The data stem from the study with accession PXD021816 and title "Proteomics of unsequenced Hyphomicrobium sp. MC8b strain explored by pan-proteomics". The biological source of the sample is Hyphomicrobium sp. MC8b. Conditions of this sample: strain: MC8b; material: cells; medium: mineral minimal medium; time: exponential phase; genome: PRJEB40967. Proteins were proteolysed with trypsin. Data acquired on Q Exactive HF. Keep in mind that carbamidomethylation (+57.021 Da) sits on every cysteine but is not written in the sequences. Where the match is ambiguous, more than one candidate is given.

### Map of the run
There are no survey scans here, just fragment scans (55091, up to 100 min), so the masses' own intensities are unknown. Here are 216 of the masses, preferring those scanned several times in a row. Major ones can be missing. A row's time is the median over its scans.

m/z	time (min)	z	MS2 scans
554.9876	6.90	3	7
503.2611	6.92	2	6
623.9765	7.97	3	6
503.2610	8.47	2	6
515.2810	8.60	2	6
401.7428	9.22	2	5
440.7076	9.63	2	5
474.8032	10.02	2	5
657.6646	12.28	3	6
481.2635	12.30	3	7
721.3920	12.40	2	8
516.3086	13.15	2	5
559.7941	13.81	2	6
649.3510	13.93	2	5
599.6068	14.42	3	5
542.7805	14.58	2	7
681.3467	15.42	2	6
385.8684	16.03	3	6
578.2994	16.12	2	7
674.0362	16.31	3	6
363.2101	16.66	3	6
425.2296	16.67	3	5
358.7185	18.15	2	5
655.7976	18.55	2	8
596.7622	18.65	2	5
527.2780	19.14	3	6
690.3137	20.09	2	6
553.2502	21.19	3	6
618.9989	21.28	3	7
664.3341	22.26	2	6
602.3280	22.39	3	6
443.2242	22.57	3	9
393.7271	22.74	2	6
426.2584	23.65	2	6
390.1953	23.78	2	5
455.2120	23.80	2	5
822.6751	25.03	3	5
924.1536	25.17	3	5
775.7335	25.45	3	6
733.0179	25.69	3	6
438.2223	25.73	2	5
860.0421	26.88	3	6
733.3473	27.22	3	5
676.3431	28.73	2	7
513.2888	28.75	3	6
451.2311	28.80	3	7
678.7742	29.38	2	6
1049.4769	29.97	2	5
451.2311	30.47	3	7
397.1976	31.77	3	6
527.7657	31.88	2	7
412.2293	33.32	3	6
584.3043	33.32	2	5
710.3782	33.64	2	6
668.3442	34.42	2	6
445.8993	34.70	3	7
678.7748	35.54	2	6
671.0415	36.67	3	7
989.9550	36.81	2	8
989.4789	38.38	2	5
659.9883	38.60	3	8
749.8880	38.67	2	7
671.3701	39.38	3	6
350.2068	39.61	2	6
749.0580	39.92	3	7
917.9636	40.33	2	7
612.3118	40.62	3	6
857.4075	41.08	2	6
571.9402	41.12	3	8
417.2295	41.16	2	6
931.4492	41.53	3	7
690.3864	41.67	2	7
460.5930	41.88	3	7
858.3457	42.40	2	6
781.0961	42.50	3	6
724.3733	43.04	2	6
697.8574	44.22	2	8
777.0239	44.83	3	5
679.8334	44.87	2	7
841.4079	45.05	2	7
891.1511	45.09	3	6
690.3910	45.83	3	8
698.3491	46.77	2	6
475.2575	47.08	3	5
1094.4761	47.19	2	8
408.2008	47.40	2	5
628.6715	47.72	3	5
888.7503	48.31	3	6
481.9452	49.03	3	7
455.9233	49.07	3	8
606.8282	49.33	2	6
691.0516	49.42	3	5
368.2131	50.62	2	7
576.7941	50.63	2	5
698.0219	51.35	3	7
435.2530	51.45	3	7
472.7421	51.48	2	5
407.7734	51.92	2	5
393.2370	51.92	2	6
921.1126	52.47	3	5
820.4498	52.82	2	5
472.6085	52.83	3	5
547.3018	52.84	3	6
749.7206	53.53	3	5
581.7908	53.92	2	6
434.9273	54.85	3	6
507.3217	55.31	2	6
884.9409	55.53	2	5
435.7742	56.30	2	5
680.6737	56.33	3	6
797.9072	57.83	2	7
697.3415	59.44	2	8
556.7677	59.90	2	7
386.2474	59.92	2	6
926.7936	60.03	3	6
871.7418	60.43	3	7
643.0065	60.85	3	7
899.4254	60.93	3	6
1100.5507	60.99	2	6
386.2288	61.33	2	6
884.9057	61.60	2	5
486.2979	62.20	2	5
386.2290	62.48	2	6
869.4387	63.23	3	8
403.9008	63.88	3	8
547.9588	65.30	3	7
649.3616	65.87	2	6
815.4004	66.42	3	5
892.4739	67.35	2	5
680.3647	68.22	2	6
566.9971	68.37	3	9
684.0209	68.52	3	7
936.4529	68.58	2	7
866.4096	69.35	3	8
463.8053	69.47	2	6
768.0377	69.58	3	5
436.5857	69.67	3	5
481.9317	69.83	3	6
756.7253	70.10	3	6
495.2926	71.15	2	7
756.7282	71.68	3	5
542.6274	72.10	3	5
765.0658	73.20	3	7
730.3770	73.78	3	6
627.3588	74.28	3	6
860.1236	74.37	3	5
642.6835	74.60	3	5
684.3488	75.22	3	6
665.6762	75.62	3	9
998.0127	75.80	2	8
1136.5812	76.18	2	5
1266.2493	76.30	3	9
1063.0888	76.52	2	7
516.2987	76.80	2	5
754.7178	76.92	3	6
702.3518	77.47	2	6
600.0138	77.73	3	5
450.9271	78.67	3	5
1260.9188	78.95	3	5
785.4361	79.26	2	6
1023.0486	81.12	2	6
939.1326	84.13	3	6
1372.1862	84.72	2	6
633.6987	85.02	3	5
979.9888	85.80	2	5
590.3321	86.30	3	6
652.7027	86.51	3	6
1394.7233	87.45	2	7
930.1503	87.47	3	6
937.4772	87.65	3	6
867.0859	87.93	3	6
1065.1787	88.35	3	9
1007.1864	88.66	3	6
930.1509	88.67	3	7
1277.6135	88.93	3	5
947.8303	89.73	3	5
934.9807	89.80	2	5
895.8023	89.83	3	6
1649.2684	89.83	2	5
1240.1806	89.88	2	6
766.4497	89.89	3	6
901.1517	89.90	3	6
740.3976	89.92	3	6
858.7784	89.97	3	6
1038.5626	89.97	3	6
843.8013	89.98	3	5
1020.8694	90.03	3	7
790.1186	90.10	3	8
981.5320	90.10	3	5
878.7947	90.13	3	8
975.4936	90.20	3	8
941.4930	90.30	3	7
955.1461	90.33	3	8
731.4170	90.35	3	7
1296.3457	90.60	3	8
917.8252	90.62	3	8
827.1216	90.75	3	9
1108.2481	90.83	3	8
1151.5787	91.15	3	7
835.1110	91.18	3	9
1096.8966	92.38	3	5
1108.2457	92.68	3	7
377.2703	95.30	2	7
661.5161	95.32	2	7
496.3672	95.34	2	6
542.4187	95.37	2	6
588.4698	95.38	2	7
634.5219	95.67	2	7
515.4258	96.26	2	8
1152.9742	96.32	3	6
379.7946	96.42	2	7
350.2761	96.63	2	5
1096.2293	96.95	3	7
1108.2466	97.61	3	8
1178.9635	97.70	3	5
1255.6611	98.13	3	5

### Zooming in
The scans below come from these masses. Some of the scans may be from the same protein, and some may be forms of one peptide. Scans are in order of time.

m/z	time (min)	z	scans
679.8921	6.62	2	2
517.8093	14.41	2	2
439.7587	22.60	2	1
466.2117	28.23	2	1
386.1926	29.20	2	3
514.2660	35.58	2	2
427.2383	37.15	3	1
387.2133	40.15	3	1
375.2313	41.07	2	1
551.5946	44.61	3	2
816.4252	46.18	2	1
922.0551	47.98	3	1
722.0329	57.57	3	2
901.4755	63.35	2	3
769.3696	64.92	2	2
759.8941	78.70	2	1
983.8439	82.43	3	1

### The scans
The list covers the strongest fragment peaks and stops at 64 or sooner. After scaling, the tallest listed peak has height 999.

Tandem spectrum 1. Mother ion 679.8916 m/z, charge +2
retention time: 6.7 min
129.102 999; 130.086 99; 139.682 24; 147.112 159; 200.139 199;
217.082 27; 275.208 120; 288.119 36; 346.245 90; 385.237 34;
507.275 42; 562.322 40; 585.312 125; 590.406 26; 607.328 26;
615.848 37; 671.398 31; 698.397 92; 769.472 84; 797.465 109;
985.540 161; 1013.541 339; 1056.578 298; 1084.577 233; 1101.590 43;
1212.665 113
Annotated peaks: no ion series assigned
Interpretation: none found

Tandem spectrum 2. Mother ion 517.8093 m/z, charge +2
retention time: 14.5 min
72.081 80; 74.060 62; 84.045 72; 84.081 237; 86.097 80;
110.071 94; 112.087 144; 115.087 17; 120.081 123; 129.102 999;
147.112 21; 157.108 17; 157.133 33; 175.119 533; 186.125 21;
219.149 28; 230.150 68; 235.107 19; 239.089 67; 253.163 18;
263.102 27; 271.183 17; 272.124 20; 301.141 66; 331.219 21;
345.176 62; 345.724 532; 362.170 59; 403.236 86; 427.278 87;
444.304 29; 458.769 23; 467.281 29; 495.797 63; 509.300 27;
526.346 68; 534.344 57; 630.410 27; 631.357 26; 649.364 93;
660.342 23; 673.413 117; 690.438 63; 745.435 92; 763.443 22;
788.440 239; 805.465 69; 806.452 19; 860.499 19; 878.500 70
Annotated peaks: 175.119 [y1 +R]; 331.219 [y2 +R]; 444.304 [y3 +I]; 690.438 [y5 +FV]; 345.724 [y5²⁺]; 805.465 [y6 +D]; 403.236 [y6²⁺]; 467.281 [y7²⁺ +K]; 230.150 [b2 +TK]; 345.176 [b3 +D]; 860.499 [b7]; 157.108 [y1-H2O]; 427.278 [y3-NH3]; 526.346 [y4-NH3]; 673.413 [y5-NH3]; 788.440 [y6-NH3]; 458.769 [y7-NH3²⁺]; 74.060 [a1]; 509.300 [precursor-NH3²⁺]; 235.107 [DF-CO internal]; 263.102 [DF internal]; 362.170 [DFV internal]; 72.081 [imm. V]; 84.081 [imm. K-NH3]; 86.097 [imm. L/I]; 112.087 [imm. R-NH3]; 120.081 [imm. F]
Interpretation: TKDFVIRR
Confidence: firm
Runners-up: none
Source protein: Outer membrane protein assembly factor BamA (bamA, N0B5K9, Hyphomicrobium denitrificans)

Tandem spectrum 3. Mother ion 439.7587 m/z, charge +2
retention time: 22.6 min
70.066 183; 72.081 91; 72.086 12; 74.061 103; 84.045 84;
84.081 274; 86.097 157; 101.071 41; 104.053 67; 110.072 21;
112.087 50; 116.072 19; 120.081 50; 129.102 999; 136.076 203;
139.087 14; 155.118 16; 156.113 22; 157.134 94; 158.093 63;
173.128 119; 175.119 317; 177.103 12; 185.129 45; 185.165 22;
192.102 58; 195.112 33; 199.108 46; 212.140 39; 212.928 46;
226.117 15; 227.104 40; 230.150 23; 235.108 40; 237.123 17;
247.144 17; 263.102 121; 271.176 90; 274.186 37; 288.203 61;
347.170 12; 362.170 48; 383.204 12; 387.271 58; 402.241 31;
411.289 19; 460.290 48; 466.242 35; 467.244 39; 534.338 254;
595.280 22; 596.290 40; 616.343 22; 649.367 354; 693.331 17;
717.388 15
Compared with scan 2, this peptide measures about 156.10 Da lighter. The peaks in common include that scan's b2 and y1. Shifted by that mass: that scan's y3 to 288.203 (y2 here), y5 to 534.338 (y4 here), y6 to 649.367 (y5 here).
Annotated peaks: 175.119 [y1 +R]; 288.203 [y2 +I]; 387.271 [y3 +V]; 534.338 [y4 +F]; 649.367 [y5 +D]; 230.150 [b2 +TK]; 158.093 [y1-NH3]; 271.176 [y2-NH3]; 212.140 [b2-H2O]; 74.061 [a1]; 362.170 [DFV internal]; 72.081 [imm. V]; 84.081 [imm. K-NH3]; 86.097 [imm. L/I]; 112.087 [imm. R-NH3]; 120.081 [imm. F]
Interpretation: TKDFVIR
Confidence: firm
Runners-up: none
Source protein: Outer membrane protein assembly factor BamA (bamA, N0B5K9, Hyphomicrobium denitrificans)

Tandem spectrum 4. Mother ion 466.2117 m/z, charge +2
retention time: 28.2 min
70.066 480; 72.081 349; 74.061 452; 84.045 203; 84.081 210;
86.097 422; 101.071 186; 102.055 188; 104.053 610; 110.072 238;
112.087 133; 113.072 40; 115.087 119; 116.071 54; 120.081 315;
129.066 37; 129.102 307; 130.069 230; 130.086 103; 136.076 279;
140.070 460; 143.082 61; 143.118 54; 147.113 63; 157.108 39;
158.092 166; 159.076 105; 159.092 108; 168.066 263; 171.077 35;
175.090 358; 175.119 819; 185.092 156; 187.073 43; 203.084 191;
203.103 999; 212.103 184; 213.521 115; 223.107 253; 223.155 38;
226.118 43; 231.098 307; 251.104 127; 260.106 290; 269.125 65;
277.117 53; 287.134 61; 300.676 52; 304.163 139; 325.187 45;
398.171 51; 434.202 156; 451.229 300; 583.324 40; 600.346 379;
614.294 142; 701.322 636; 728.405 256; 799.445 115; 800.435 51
Annotated peaks: 175.119 [y1 +R]; 304.163 [y2 +E]; 451.229 [y3 +F]; 614.294 [y4 +Y]; 701.322 [y5 +S]; 231.098 [b2 +TE]; 157.108 [y1-H2O]; 158.092 [y1-NH3]; 287.134 [y2-NH3]; 434.202 [y3-NH3]; 74.061 [a1]; 203.103 [a2]; 398.171 [SYF internal]; 84.045 [imm. E-H2O]; 102.055 [imm. E]; 112.087 [imm. R-NH3]; 120.081 [imm. F]; 136.076 [imm. Y]
Interpretation: TESYFER
Confidence: firm
Runners-up: none
Source protein: Peptide/nickel transport system substrate-binding protein (SAMN04488557_3708, A0A1I7NV15, Hyphomicrobium facile)

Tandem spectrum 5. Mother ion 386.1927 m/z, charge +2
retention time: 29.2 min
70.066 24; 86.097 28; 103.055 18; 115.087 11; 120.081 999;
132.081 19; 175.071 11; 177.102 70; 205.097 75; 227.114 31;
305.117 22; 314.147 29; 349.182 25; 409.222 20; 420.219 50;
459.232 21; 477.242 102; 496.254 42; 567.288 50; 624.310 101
Annotated peaks: 409.222 [y3 +SRF]; 496.254 [y4 +S]; 567.288 [y5 +A]; 624.310 [y6 +G]; 205.097 [b2 +FG]; 177.102 [a2]; 175.071 [SS internal]; 120.081 [imm. F]
Interpretation: FGASSRF
Confidence: firm
Runners-up: none
Source protein: Outer membrane protein assembly factor BamA (bamA, N0B5K9, Hyphomicrobium denitrificans)

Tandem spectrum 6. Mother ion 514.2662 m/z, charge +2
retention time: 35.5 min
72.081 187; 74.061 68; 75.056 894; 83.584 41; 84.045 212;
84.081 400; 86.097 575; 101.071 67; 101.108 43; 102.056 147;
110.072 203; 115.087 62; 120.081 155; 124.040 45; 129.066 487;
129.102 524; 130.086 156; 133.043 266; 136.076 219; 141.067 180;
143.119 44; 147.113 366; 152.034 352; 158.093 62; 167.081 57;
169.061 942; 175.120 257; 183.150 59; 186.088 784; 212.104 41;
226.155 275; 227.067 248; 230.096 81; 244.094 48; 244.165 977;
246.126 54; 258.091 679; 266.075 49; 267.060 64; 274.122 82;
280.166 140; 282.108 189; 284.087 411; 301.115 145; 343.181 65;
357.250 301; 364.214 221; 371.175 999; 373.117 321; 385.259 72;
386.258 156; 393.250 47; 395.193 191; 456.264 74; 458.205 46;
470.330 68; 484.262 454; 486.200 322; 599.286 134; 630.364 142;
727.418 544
Annotated peaks: 147.113 [y1 +K]; 244.165 [y2 +P]; 357.250 [y3 +L]; 470.330 [y4 +I]; 630.364 [y5 +C]; 727.418 [y6 +P]; 364.214 [y6²⁺]; 186.088 [b2 +GQ]; 301.115 [b3 +D]; 129.102 [y1-H2O]; 130.086 [y1-NH3]; 226.155 [y2-H2O]; 169.061 [b2-NH3]; 284.087 [b3-NH3]; 158.093 [a2]; 371.175 [PCI internal]; 373.117 [DPC internal]; 484.262 [PCIL internal]; 486.200 [DPCI internal]; 84.045 [imm. Q-NH3]; 84.081 [imm. K-NH3]; 86.097 [imm. L/I]; 101.071 [imm. Q]; 101.108 [imm. K]; 133.043 [imm. C(cam)]
Interpretation: GQDPCILPK
Confidence: firm
Runners-up: none

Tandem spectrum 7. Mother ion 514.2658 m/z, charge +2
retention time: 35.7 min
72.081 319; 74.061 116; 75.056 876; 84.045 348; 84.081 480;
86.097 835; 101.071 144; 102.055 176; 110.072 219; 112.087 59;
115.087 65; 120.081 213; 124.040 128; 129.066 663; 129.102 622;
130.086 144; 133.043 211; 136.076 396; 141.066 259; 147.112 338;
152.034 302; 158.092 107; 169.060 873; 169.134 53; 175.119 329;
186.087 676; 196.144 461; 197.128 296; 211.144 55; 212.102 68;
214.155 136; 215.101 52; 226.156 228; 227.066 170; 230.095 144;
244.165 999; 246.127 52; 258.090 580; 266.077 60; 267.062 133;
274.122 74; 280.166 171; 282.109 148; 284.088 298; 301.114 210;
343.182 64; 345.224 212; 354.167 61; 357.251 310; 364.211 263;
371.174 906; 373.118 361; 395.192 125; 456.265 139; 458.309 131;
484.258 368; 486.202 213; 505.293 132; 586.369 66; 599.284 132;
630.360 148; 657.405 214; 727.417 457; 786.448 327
Same precursor as scan 6 and at about the same time. The peaks in common include that scan's b2, b3, y1, y2, y3, y5, y6 and y6²⁺.
Annotated peaks: 147.112 [y1 +K]; 244.165 [y2 +P]; 357.251 [y3 +L]; 630.360 [y5 +CI]; 727.417 [y6 +P]; 364.211 [y6²⁺]; 186.087 [b2 +GQ]; 301.114 [b3 +D]; 129.102 [y1-H2O]; 130.086 [y1-NH3]; 226.156 [y2-H2O]; 169.060 [b2-NH3]; 284.088 [b3-NH3]; 158.092 [a2]; 371.174 [PCI internal]; 373.118 [DPC internal]; 484.258 [PCIL internal]; 486.202 [DPCI internal]; 84.045 [imm. Q-NH3]; 84.081 [imm. K-NH3]; 86.097 [imm. L/I]; 101.071 [imm. Q]; 133.043 [imm. C(cam)]
Interpretation: GQDPCILPK
Confidence: firm
Runners-up: none

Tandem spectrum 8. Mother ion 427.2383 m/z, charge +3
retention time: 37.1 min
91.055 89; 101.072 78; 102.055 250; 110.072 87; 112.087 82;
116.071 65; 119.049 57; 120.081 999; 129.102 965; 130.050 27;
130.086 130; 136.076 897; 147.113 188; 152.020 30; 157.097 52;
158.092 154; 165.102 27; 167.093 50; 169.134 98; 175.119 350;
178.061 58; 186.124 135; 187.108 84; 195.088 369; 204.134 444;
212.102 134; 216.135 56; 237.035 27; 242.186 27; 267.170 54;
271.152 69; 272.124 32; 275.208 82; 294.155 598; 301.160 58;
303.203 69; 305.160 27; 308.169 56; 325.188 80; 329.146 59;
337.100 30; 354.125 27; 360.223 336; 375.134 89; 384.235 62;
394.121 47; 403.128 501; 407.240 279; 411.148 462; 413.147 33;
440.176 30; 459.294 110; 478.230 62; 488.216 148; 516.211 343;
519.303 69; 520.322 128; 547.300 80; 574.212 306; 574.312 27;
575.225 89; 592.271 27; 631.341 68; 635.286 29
Annotated peaks: 147.113 [y1 +K]; 204.134 [y2 +G]; 303.203 [y3 +V]; 360.223 [y4 +G]; 459.294 [y5 +V]; 574.312 [y6 +D]; 631.341 [y7 +G]; 195.088 [b2 +GH]; 294.155 [b3 +V]; 407.240 [b4 +L]; 520.322 [b5 +L]; 325.188 [b6²⁺ +E]; 129.102 [y1-H2O]; 130.086 [y1-NH3]; 186.124 [y2-H2O]; 187.108 [y2-NH3]; 167.093 [a2]; 272.124 [GDV internal]; 329.146 [GDVG internal]; 102.055 [imm. E]; 110.072 [imm. H]
Interpretation: GHVLLEGDVGVGK
Confidence: firm
Runners-up: none
Source protein: MoxR-like ATPase (SAMN04488557_2197, A0A1I7NHD5, Hyphomicrobium facile)

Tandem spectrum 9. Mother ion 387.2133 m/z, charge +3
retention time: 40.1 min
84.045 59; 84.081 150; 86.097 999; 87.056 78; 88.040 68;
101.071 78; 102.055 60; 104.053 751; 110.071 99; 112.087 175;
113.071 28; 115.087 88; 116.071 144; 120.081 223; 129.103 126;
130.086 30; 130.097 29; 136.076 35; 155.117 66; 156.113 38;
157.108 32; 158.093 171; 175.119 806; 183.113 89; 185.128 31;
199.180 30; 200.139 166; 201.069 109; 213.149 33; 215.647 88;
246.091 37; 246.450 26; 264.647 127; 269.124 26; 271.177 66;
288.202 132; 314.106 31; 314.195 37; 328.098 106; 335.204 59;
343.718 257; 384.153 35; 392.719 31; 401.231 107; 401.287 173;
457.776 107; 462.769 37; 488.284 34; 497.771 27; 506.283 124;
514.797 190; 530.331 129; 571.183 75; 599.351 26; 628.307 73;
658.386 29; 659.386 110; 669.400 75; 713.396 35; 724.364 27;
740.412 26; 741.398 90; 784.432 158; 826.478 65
Annotated peaks: 175.119 [y1 +R]; 288.202 [y2 +I]; 401.287 [y3 +L]; 530.331 [y4 +E]; 343.718 [y5²⁺ +R]; 401.231 [y6²⁺ +D]; 457.776 [y7²⁺ +L]; 514.797 [y8²⁺ +N]; 246.091 [b2 +MN]; 157.108 [y1-H2O]; 158.093 [y1-NH3]; 271.177 [y2-NH3]; 669.400 [y5-NH3]; 335.204 [y5-NH3²⁺]; 784.432 [y6-NH3]; 392.719 [y6-NH3²⁺]; 506.283 [y8-NH3²⁺]; 84.045 [imm. E-H2O]; 86.097 [imm. L/I]; 87.056 [imm. N]; 88.040 [imm. D]; 102.055 [imm. E]; 104.053 [imm. M]; 112.087 [imm. R-NH3]
Interpretation: MNLDRELIR
Confidence: firm
Runners-up: none
Source protein: Outer membrane protein assembly factor BamA (bamA, N0B5K9, Hyphomicrobium denitrificans)

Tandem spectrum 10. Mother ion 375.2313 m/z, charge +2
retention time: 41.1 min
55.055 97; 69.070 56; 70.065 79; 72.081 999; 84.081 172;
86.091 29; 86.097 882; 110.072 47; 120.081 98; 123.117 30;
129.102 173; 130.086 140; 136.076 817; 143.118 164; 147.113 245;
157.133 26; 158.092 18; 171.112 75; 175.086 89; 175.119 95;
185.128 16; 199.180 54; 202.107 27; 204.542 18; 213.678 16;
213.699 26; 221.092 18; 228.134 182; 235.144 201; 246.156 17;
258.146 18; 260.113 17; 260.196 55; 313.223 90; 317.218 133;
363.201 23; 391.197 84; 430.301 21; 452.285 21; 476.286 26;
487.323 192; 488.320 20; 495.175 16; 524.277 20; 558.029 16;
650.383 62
Annotated peaks: 147.113 [y1 +K]; 260.196 [y2 +I]; 317.218 [y3 +G]; 430.301 [y4 +L]; 487.323 [y5 +G]; 650.383 [y6 +Y]; 129.102 [y1-H2O]; 130.086 [y1-NH3]; 235.144 [a2]; 143.118 [GL-CO internal]; 171.112 [GL internal]; 221.092 [YG internal]; 228.134 [GLG internal]; 391.197 [YGLG internal]; 72.081 [imm. V]; 84.081 [imm. K-NH3]; 86.097 [imm. L/I]; 136.076 [imm. Y]
Interpretation: VYGLGIK
Confidence: firm
Runners-up: none
Source protein: Ribosomal RNA small subunit methyltransferase I (rsmI, A0A1I7NTF5, Hyphomicrobium facile)

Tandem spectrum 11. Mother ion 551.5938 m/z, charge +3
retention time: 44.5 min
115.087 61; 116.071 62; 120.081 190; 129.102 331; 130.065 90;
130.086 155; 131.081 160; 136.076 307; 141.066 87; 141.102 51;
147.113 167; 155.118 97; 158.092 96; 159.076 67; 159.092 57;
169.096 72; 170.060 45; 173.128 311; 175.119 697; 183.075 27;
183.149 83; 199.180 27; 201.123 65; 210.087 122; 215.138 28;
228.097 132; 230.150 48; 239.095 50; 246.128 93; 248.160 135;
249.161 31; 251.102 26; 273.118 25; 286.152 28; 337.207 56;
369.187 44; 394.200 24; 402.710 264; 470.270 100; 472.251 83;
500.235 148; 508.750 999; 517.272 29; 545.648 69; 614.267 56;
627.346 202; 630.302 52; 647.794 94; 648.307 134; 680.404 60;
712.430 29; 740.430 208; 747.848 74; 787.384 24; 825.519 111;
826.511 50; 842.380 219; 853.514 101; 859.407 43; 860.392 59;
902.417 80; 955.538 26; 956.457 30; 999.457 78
Annotated peaks: 175.119 [y1 +R]; 517.272 [y4 +NLD]; 648.307 [y5 +M]; 402.710 [y6²⁺ +R]; 508.750 [y8²⁺ +PD]; 647.794 [y10²⁺ +YD]; 747.848 [y12²⁺ +SI]; 159.076 [b2 +GT]; 158.092 [y1-NH3]; 273.118 [y2-NH3]; 630.302 [y5-H2O]; 787.384 [y6-NH3]; 394.200 [y6-NH3²⁺]; 902.417 [y7-NH3]; 999.457 [y8-NH3]; 500.235 [y8-NH3²⁺]; 141.066 [b2-H2O]; 228.097 [b3-H2O]; 131.081 [a2]; 173.128 [SI-CO internal]; 201.123 [SI internal]; 369.187 [PDR internal]; 614.267 [PDRMN internal]; 136.076 [imm. Y]
Interpretation: GTSIYDPDRMNLDR
Confidence: firm
Runners-up: none
Source protein: Outer membrane protein assembly factor BamA (bamA, N0B5K9, Hyphomicrobium denitrificans)

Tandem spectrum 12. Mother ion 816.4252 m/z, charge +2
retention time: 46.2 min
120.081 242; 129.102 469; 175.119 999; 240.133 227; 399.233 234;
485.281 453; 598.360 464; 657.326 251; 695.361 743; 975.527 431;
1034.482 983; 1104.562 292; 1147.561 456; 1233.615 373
Annotated peaks: 175.119 [y1 +R]; 485.281 [y5]; 598.360 [y6 +L]; 975.527 [y9 +TFE]; 1104.562 [y10 +E]; 1233.615 [y11 +E]; 695.361 [y12²⁺ +R]; 399.233 [b3 +IER]; 657.326 [b5 +EE]; 1034.482 [b8 +TFE]; 1147.561 [b9 +L]; 240.133 [PAA internal]; 120.081 [imm. F]
Interpretation: IEREETFELPAAAR
Confidence: firm
Runners-up: none
Source protein: MoxR-like ATPase (SAMN04488557_2197, A0A1I7NHD5, Hyphomicrobium facile)

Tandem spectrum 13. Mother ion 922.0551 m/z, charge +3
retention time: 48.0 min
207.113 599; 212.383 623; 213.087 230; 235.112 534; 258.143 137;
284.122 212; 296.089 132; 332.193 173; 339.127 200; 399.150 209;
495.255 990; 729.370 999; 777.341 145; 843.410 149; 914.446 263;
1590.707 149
Annotated peaks: no ion series assigned
Interpretation: none found

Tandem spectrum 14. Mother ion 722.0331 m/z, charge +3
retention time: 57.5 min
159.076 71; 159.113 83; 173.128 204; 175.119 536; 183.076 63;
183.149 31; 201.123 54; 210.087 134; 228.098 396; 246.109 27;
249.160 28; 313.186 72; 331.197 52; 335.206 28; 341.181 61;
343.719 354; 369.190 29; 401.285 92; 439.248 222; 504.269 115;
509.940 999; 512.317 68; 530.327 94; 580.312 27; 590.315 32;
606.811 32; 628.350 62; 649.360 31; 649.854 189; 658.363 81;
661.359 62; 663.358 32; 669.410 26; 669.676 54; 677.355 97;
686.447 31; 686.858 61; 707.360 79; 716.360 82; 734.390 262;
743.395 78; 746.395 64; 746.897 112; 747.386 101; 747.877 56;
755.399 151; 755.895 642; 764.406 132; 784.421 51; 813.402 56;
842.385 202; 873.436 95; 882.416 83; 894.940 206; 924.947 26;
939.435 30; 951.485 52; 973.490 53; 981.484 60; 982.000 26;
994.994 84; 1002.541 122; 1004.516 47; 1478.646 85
Against scan 11, this peptide measures about 511.32 Da heavier. The peaks in common include that scan's b2 and y1. Moved by the same mass, divided by the ion's charge: that scan's y6²⁺ to 658.363 (y10²⁺ here), y8²⁺ to 764.406 (y12²⁺ here).
Annotated peaks: 175.119 [y1 +R]; 401.285 [y3 +LI]; 530.327 [y4 +E]; 343.719 [y5²⁺ +R]; 580.312 [y9²⁺]; 658.363 [y10²⁺ +R]; 764.406 [y12²⁺ +PD]; 159.076 [b2 +GT]; 246.109 [b3 +S]; 1478.646 [b13]; 882.416 [b15²⁺ +RE]; 512.317 [y4-H2O]; 669.410 [y5-NH3]; 335.206 [y5-NH3²⁺]; 784.421 [y6-NH3]; 649.360 [y10-H2O²⁺]; 649.854 [y10-NH3²⁺]; 707.360 [y11-NH3²⁺]; 755.399 [y12-H2O²⁺]; 755.895 [y12-NH3²⁺]; 813.402 [y13-NH3²⁺]; 894.940 [y14-NH3²⁺]; 951.485 [y15-NH3²⁺]; 994.994 [y16-NH3²⁺]; 228.098 [b3-H2O]; 341.181 [b4-H2O]; 716.360 [precursor-NH3³⁺]; 173.128 [SI-CO internal]; 201.123 [SI internal]; 369.190 [PDR internal]
Interpretation: GTSIYDPDRMNLDRELIR
Confidence: firm
Runners-up: none
Source protein: Outer membrane protein assembly factor BamA (bamA, N0B5K9, Hyphomicrobium denitrificans)

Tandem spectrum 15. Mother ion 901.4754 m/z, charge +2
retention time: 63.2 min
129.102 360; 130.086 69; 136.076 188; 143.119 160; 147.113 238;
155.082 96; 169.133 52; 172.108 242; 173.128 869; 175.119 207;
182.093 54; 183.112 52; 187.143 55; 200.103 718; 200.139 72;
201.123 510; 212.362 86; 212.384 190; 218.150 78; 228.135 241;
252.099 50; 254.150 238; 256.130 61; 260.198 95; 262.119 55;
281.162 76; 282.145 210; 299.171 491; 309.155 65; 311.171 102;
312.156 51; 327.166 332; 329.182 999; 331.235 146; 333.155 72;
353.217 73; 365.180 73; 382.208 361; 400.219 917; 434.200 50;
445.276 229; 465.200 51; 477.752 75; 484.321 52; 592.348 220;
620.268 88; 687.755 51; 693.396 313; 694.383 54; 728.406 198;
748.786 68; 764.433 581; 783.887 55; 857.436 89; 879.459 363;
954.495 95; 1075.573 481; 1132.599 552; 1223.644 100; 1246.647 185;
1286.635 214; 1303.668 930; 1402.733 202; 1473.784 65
Annotated peaks: 147.113 [y1 +K]; 260.198 [y2 +I]; 331.235 [y3 +A]; 445.276 [y4 +N]; 592.348 [y5 +F]; 693.396 [y6 +T]; 764.433 [y7 +A]; 879.459 [y8 +D]; 1075.573 [y10 +PV]; 1132.599 [y11 +G]; 1246.647 [y12 +N]; 1303.668 [y13 +G]; 1402.733 [y14 +V]; 1473.784 [y15 +A]; 201.123 [b2 +TV]; 329.182 [b3 +Q]; 400.219 [b4 +A]; 129.102 [y1-H2O]; 130.086 [y1-NH3]; 1286.635 [y13-NH3]; 183.112 [b2-H2O]; 311.171 [b3-H2O]; 312.156 [b3-NH3]; 382.208 [b4-H2O]; 173.128 [a2]; 155.082 [GP internal]; 172.108 [QA-CO internal]; 200.103 [QA internal]; 200.139 [VQ-CO internal]; 228.135 [VQ internal]; 254.150 [GPV internal]; 262.119 [FN internal]; 299.171 [VQA internal]; 333.155 [FNA internal]
Interpretation: TVQAVGNGPVDATFNAIK
Confidence: firm
Runners-up: none

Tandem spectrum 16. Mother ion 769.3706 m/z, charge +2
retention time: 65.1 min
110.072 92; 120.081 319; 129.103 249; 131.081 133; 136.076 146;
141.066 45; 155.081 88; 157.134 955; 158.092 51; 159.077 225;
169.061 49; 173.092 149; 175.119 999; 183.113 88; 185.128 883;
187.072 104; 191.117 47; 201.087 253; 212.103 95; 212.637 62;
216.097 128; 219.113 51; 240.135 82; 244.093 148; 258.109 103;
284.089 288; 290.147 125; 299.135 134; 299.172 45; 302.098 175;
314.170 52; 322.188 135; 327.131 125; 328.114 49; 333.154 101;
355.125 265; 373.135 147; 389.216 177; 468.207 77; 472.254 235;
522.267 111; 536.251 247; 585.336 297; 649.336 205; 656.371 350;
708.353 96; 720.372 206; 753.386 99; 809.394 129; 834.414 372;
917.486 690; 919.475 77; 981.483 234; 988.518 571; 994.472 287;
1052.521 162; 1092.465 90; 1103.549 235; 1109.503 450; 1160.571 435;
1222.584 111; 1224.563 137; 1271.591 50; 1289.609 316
Annotated peaks: 175.119 [y1 +R]; 290.147 [y2 +D]; 389.216 [y3 +V]; 720.372 [y6 +SLM]; 834.414 [y7 +N]; 981.483 [y8 +F]; 1052.521 [y9 +A]; 1224.563 [y11 +GD]; 185.128 [b2 +LA]; 314.170 [b3 +E]; 158.092 [y1-NH3]; 468.207 [b5-H2O]; 157.134 [a2]; 244.093 [GDA internal]; 258.109 [AEG internal]; 284.089 [EGD-H2O internal]; 302.098 [EGD internal]; 333.154 [AFN internal]; 373.135 [AEGD internal]; 120.081 [imm. F]
Interpretation: LAEGDAFNSLMVDR
Confidence: firm
Runners-up: none
Source protein: Outer membrane protein assembly factor BamA (bamA, N0B5K9, Hyphomicrobium denitrificans)

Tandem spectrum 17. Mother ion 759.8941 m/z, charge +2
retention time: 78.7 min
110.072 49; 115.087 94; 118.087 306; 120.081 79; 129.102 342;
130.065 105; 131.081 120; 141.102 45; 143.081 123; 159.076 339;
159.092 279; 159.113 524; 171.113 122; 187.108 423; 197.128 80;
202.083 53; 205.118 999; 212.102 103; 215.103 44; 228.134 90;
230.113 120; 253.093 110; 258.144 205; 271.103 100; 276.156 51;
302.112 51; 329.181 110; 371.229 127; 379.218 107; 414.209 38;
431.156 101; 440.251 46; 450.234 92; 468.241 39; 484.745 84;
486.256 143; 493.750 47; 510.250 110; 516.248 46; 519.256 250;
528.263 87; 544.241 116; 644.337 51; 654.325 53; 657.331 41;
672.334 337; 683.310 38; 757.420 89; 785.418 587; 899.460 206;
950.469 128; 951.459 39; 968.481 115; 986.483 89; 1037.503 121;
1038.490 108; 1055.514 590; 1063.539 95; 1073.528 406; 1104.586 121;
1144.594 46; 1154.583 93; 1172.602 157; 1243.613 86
Annotated peaks: 118.087 [y1 +V]; 205.118 [y2 +S]; 276.156 [y3 +A]; 371.229 [b3 +KLE]; 486.256 [b4 +D]; 672.334 [b5 +W]; 785.418 [b6 +I]; 899.460 [b7 +N]; 450.234 [b7²⁺]; 986.483 [b8 +S]; 493.750 [b8²⁺]; 1073.528 [b9 +S]; 1172.602 [b10 +V]; 187.108 [y2-H2O]; 258.144 [y3-H2O]; 329.181 [y4-H2O]; 468.241 [b4-H2O]; 654.325 [b5-H2O]; 968.481 [b8-H2O]; 484.745 [b8-H2O²⁺]; 1055.514 [b9-H2O]; 528.263 [b9-H2O²⁺]; 1154.583 [b10-H2O]; 644.337 [a5]; 757.420 [a6]; 1144.594 [a10]; 115.087 [AA-CO internal]; 131.081 [AS-CO internal]; 143.081 [AA internal]; 159.076 [AS internal]; 171.113 [VA internal]; 202.083 [NS internal]; 212.102 [AAS-H2O internal]; 228.134 [IN internal]; 230.113 [AAS internal]; 302.112 [DW internal]; 431.156 [EDW internal]; 544.241 [LEDW internal]; 159.092 [imm. W]
Interpretation: KLEDWINSSVAASV
Confidence: firm
Runners-up: none

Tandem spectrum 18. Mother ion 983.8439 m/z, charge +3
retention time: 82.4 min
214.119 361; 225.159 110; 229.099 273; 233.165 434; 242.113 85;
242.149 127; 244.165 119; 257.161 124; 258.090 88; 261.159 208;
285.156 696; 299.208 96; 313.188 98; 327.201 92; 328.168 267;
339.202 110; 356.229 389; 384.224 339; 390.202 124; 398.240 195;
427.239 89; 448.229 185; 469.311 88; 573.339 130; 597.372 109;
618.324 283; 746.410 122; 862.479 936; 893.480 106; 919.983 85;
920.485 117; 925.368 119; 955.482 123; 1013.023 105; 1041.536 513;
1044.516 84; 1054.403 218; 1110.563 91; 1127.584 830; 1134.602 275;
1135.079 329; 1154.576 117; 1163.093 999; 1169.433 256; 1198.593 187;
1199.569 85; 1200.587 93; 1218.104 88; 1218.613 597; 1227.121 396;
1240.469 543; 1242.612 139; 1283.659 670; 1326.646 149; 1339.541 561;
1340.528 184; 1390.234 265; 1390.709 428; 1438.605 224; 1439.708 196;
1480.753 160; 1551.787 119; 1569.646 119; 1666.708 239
Annotated peaks: 618.324 [y6]; 746.410 [y7 +K]; 893.480 [y8 +F]; 1154.576 [y21²⁺]; 1218.613 [y22²⁺ +Q]; 242.149 [b3 +AIG]; 257.161 [y2-NH3]
Interpretation: AIGGTIQGWGGQDVRLLDAFFKGGETVR isolated at M+1
Confidence: tentative
Runners-up: AIGGTIQ(deam)GWGGQDVRLLDAFFKGGETVR (speculative)
Deamidation and a 13C precursor both add about 1 Da.
Source protein: Outer membrane protein assembly factor BamA (bamA, N0B5K9, Hyphomicrobium denitrificans), if the peptide is right

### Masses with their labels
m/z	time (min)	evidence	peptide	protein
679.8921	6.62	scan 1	unknown	-
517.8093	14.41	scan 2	TKDFVIRR	bamA
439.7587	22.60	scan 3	TKDFVIR	bamA
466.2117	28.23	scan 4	TESYFER	Peptide/nickel transport system substrate-binding protein (A0A1I7NV15)
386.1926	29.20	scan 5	FGASSRF	bamA
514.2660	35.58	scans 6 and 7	GQDPCILPK	-
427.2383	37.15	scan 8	GHVLLEGDVGVGK	MoxR-like ATPase (A0A1I7NHD5)
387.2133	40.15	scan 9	MNLDRELIR	bamA
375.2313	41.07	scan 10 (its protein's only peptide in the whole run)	VYGLGIK	rsmI (rests on one peptide)
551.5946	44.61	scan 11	GTSIYDPDRMNLDR	bamA
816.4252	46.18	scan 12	IEREETFELPAAAR	MoxR-like ATPase (A0A1I7NHD5)
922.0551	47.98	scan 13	unknown	-
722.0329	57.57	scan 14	GTSIYDPDRMNLDRELIR	bamA
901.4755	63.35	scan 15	TVQAVGNGPVDATFNAIK	-
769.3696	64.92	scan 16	LAEGDAFNSLMVDR	bamA
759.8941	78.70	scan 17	KLEDWINSSVAASV	-
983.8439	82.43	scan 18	AIGGTIQGWGGQDVRLLDAFFKGGETVR isolated at M+1 (only a guess)	bamA, if the peptide is right

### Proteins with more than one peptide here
- Scans 2, 3, 5, 9, 11, 14 and 16: 7 peptides of Outer membrane protein assembly factor BamA (bamA, N0B5K9, Hyphomicrobium denitrificans). These scans cover residues 223-240, 374-381, 385-398 and 795-801 of its 801 residues. Scan 18 may belong here too.
- Scans 8 and 12: 2 peptides of MoxR-like ATPase (SAMN04488557_2197, A0A1I7NHD5, Hyphomicrobium facile). These scans cover residues 57-69 and 173-186 of its 353 residues.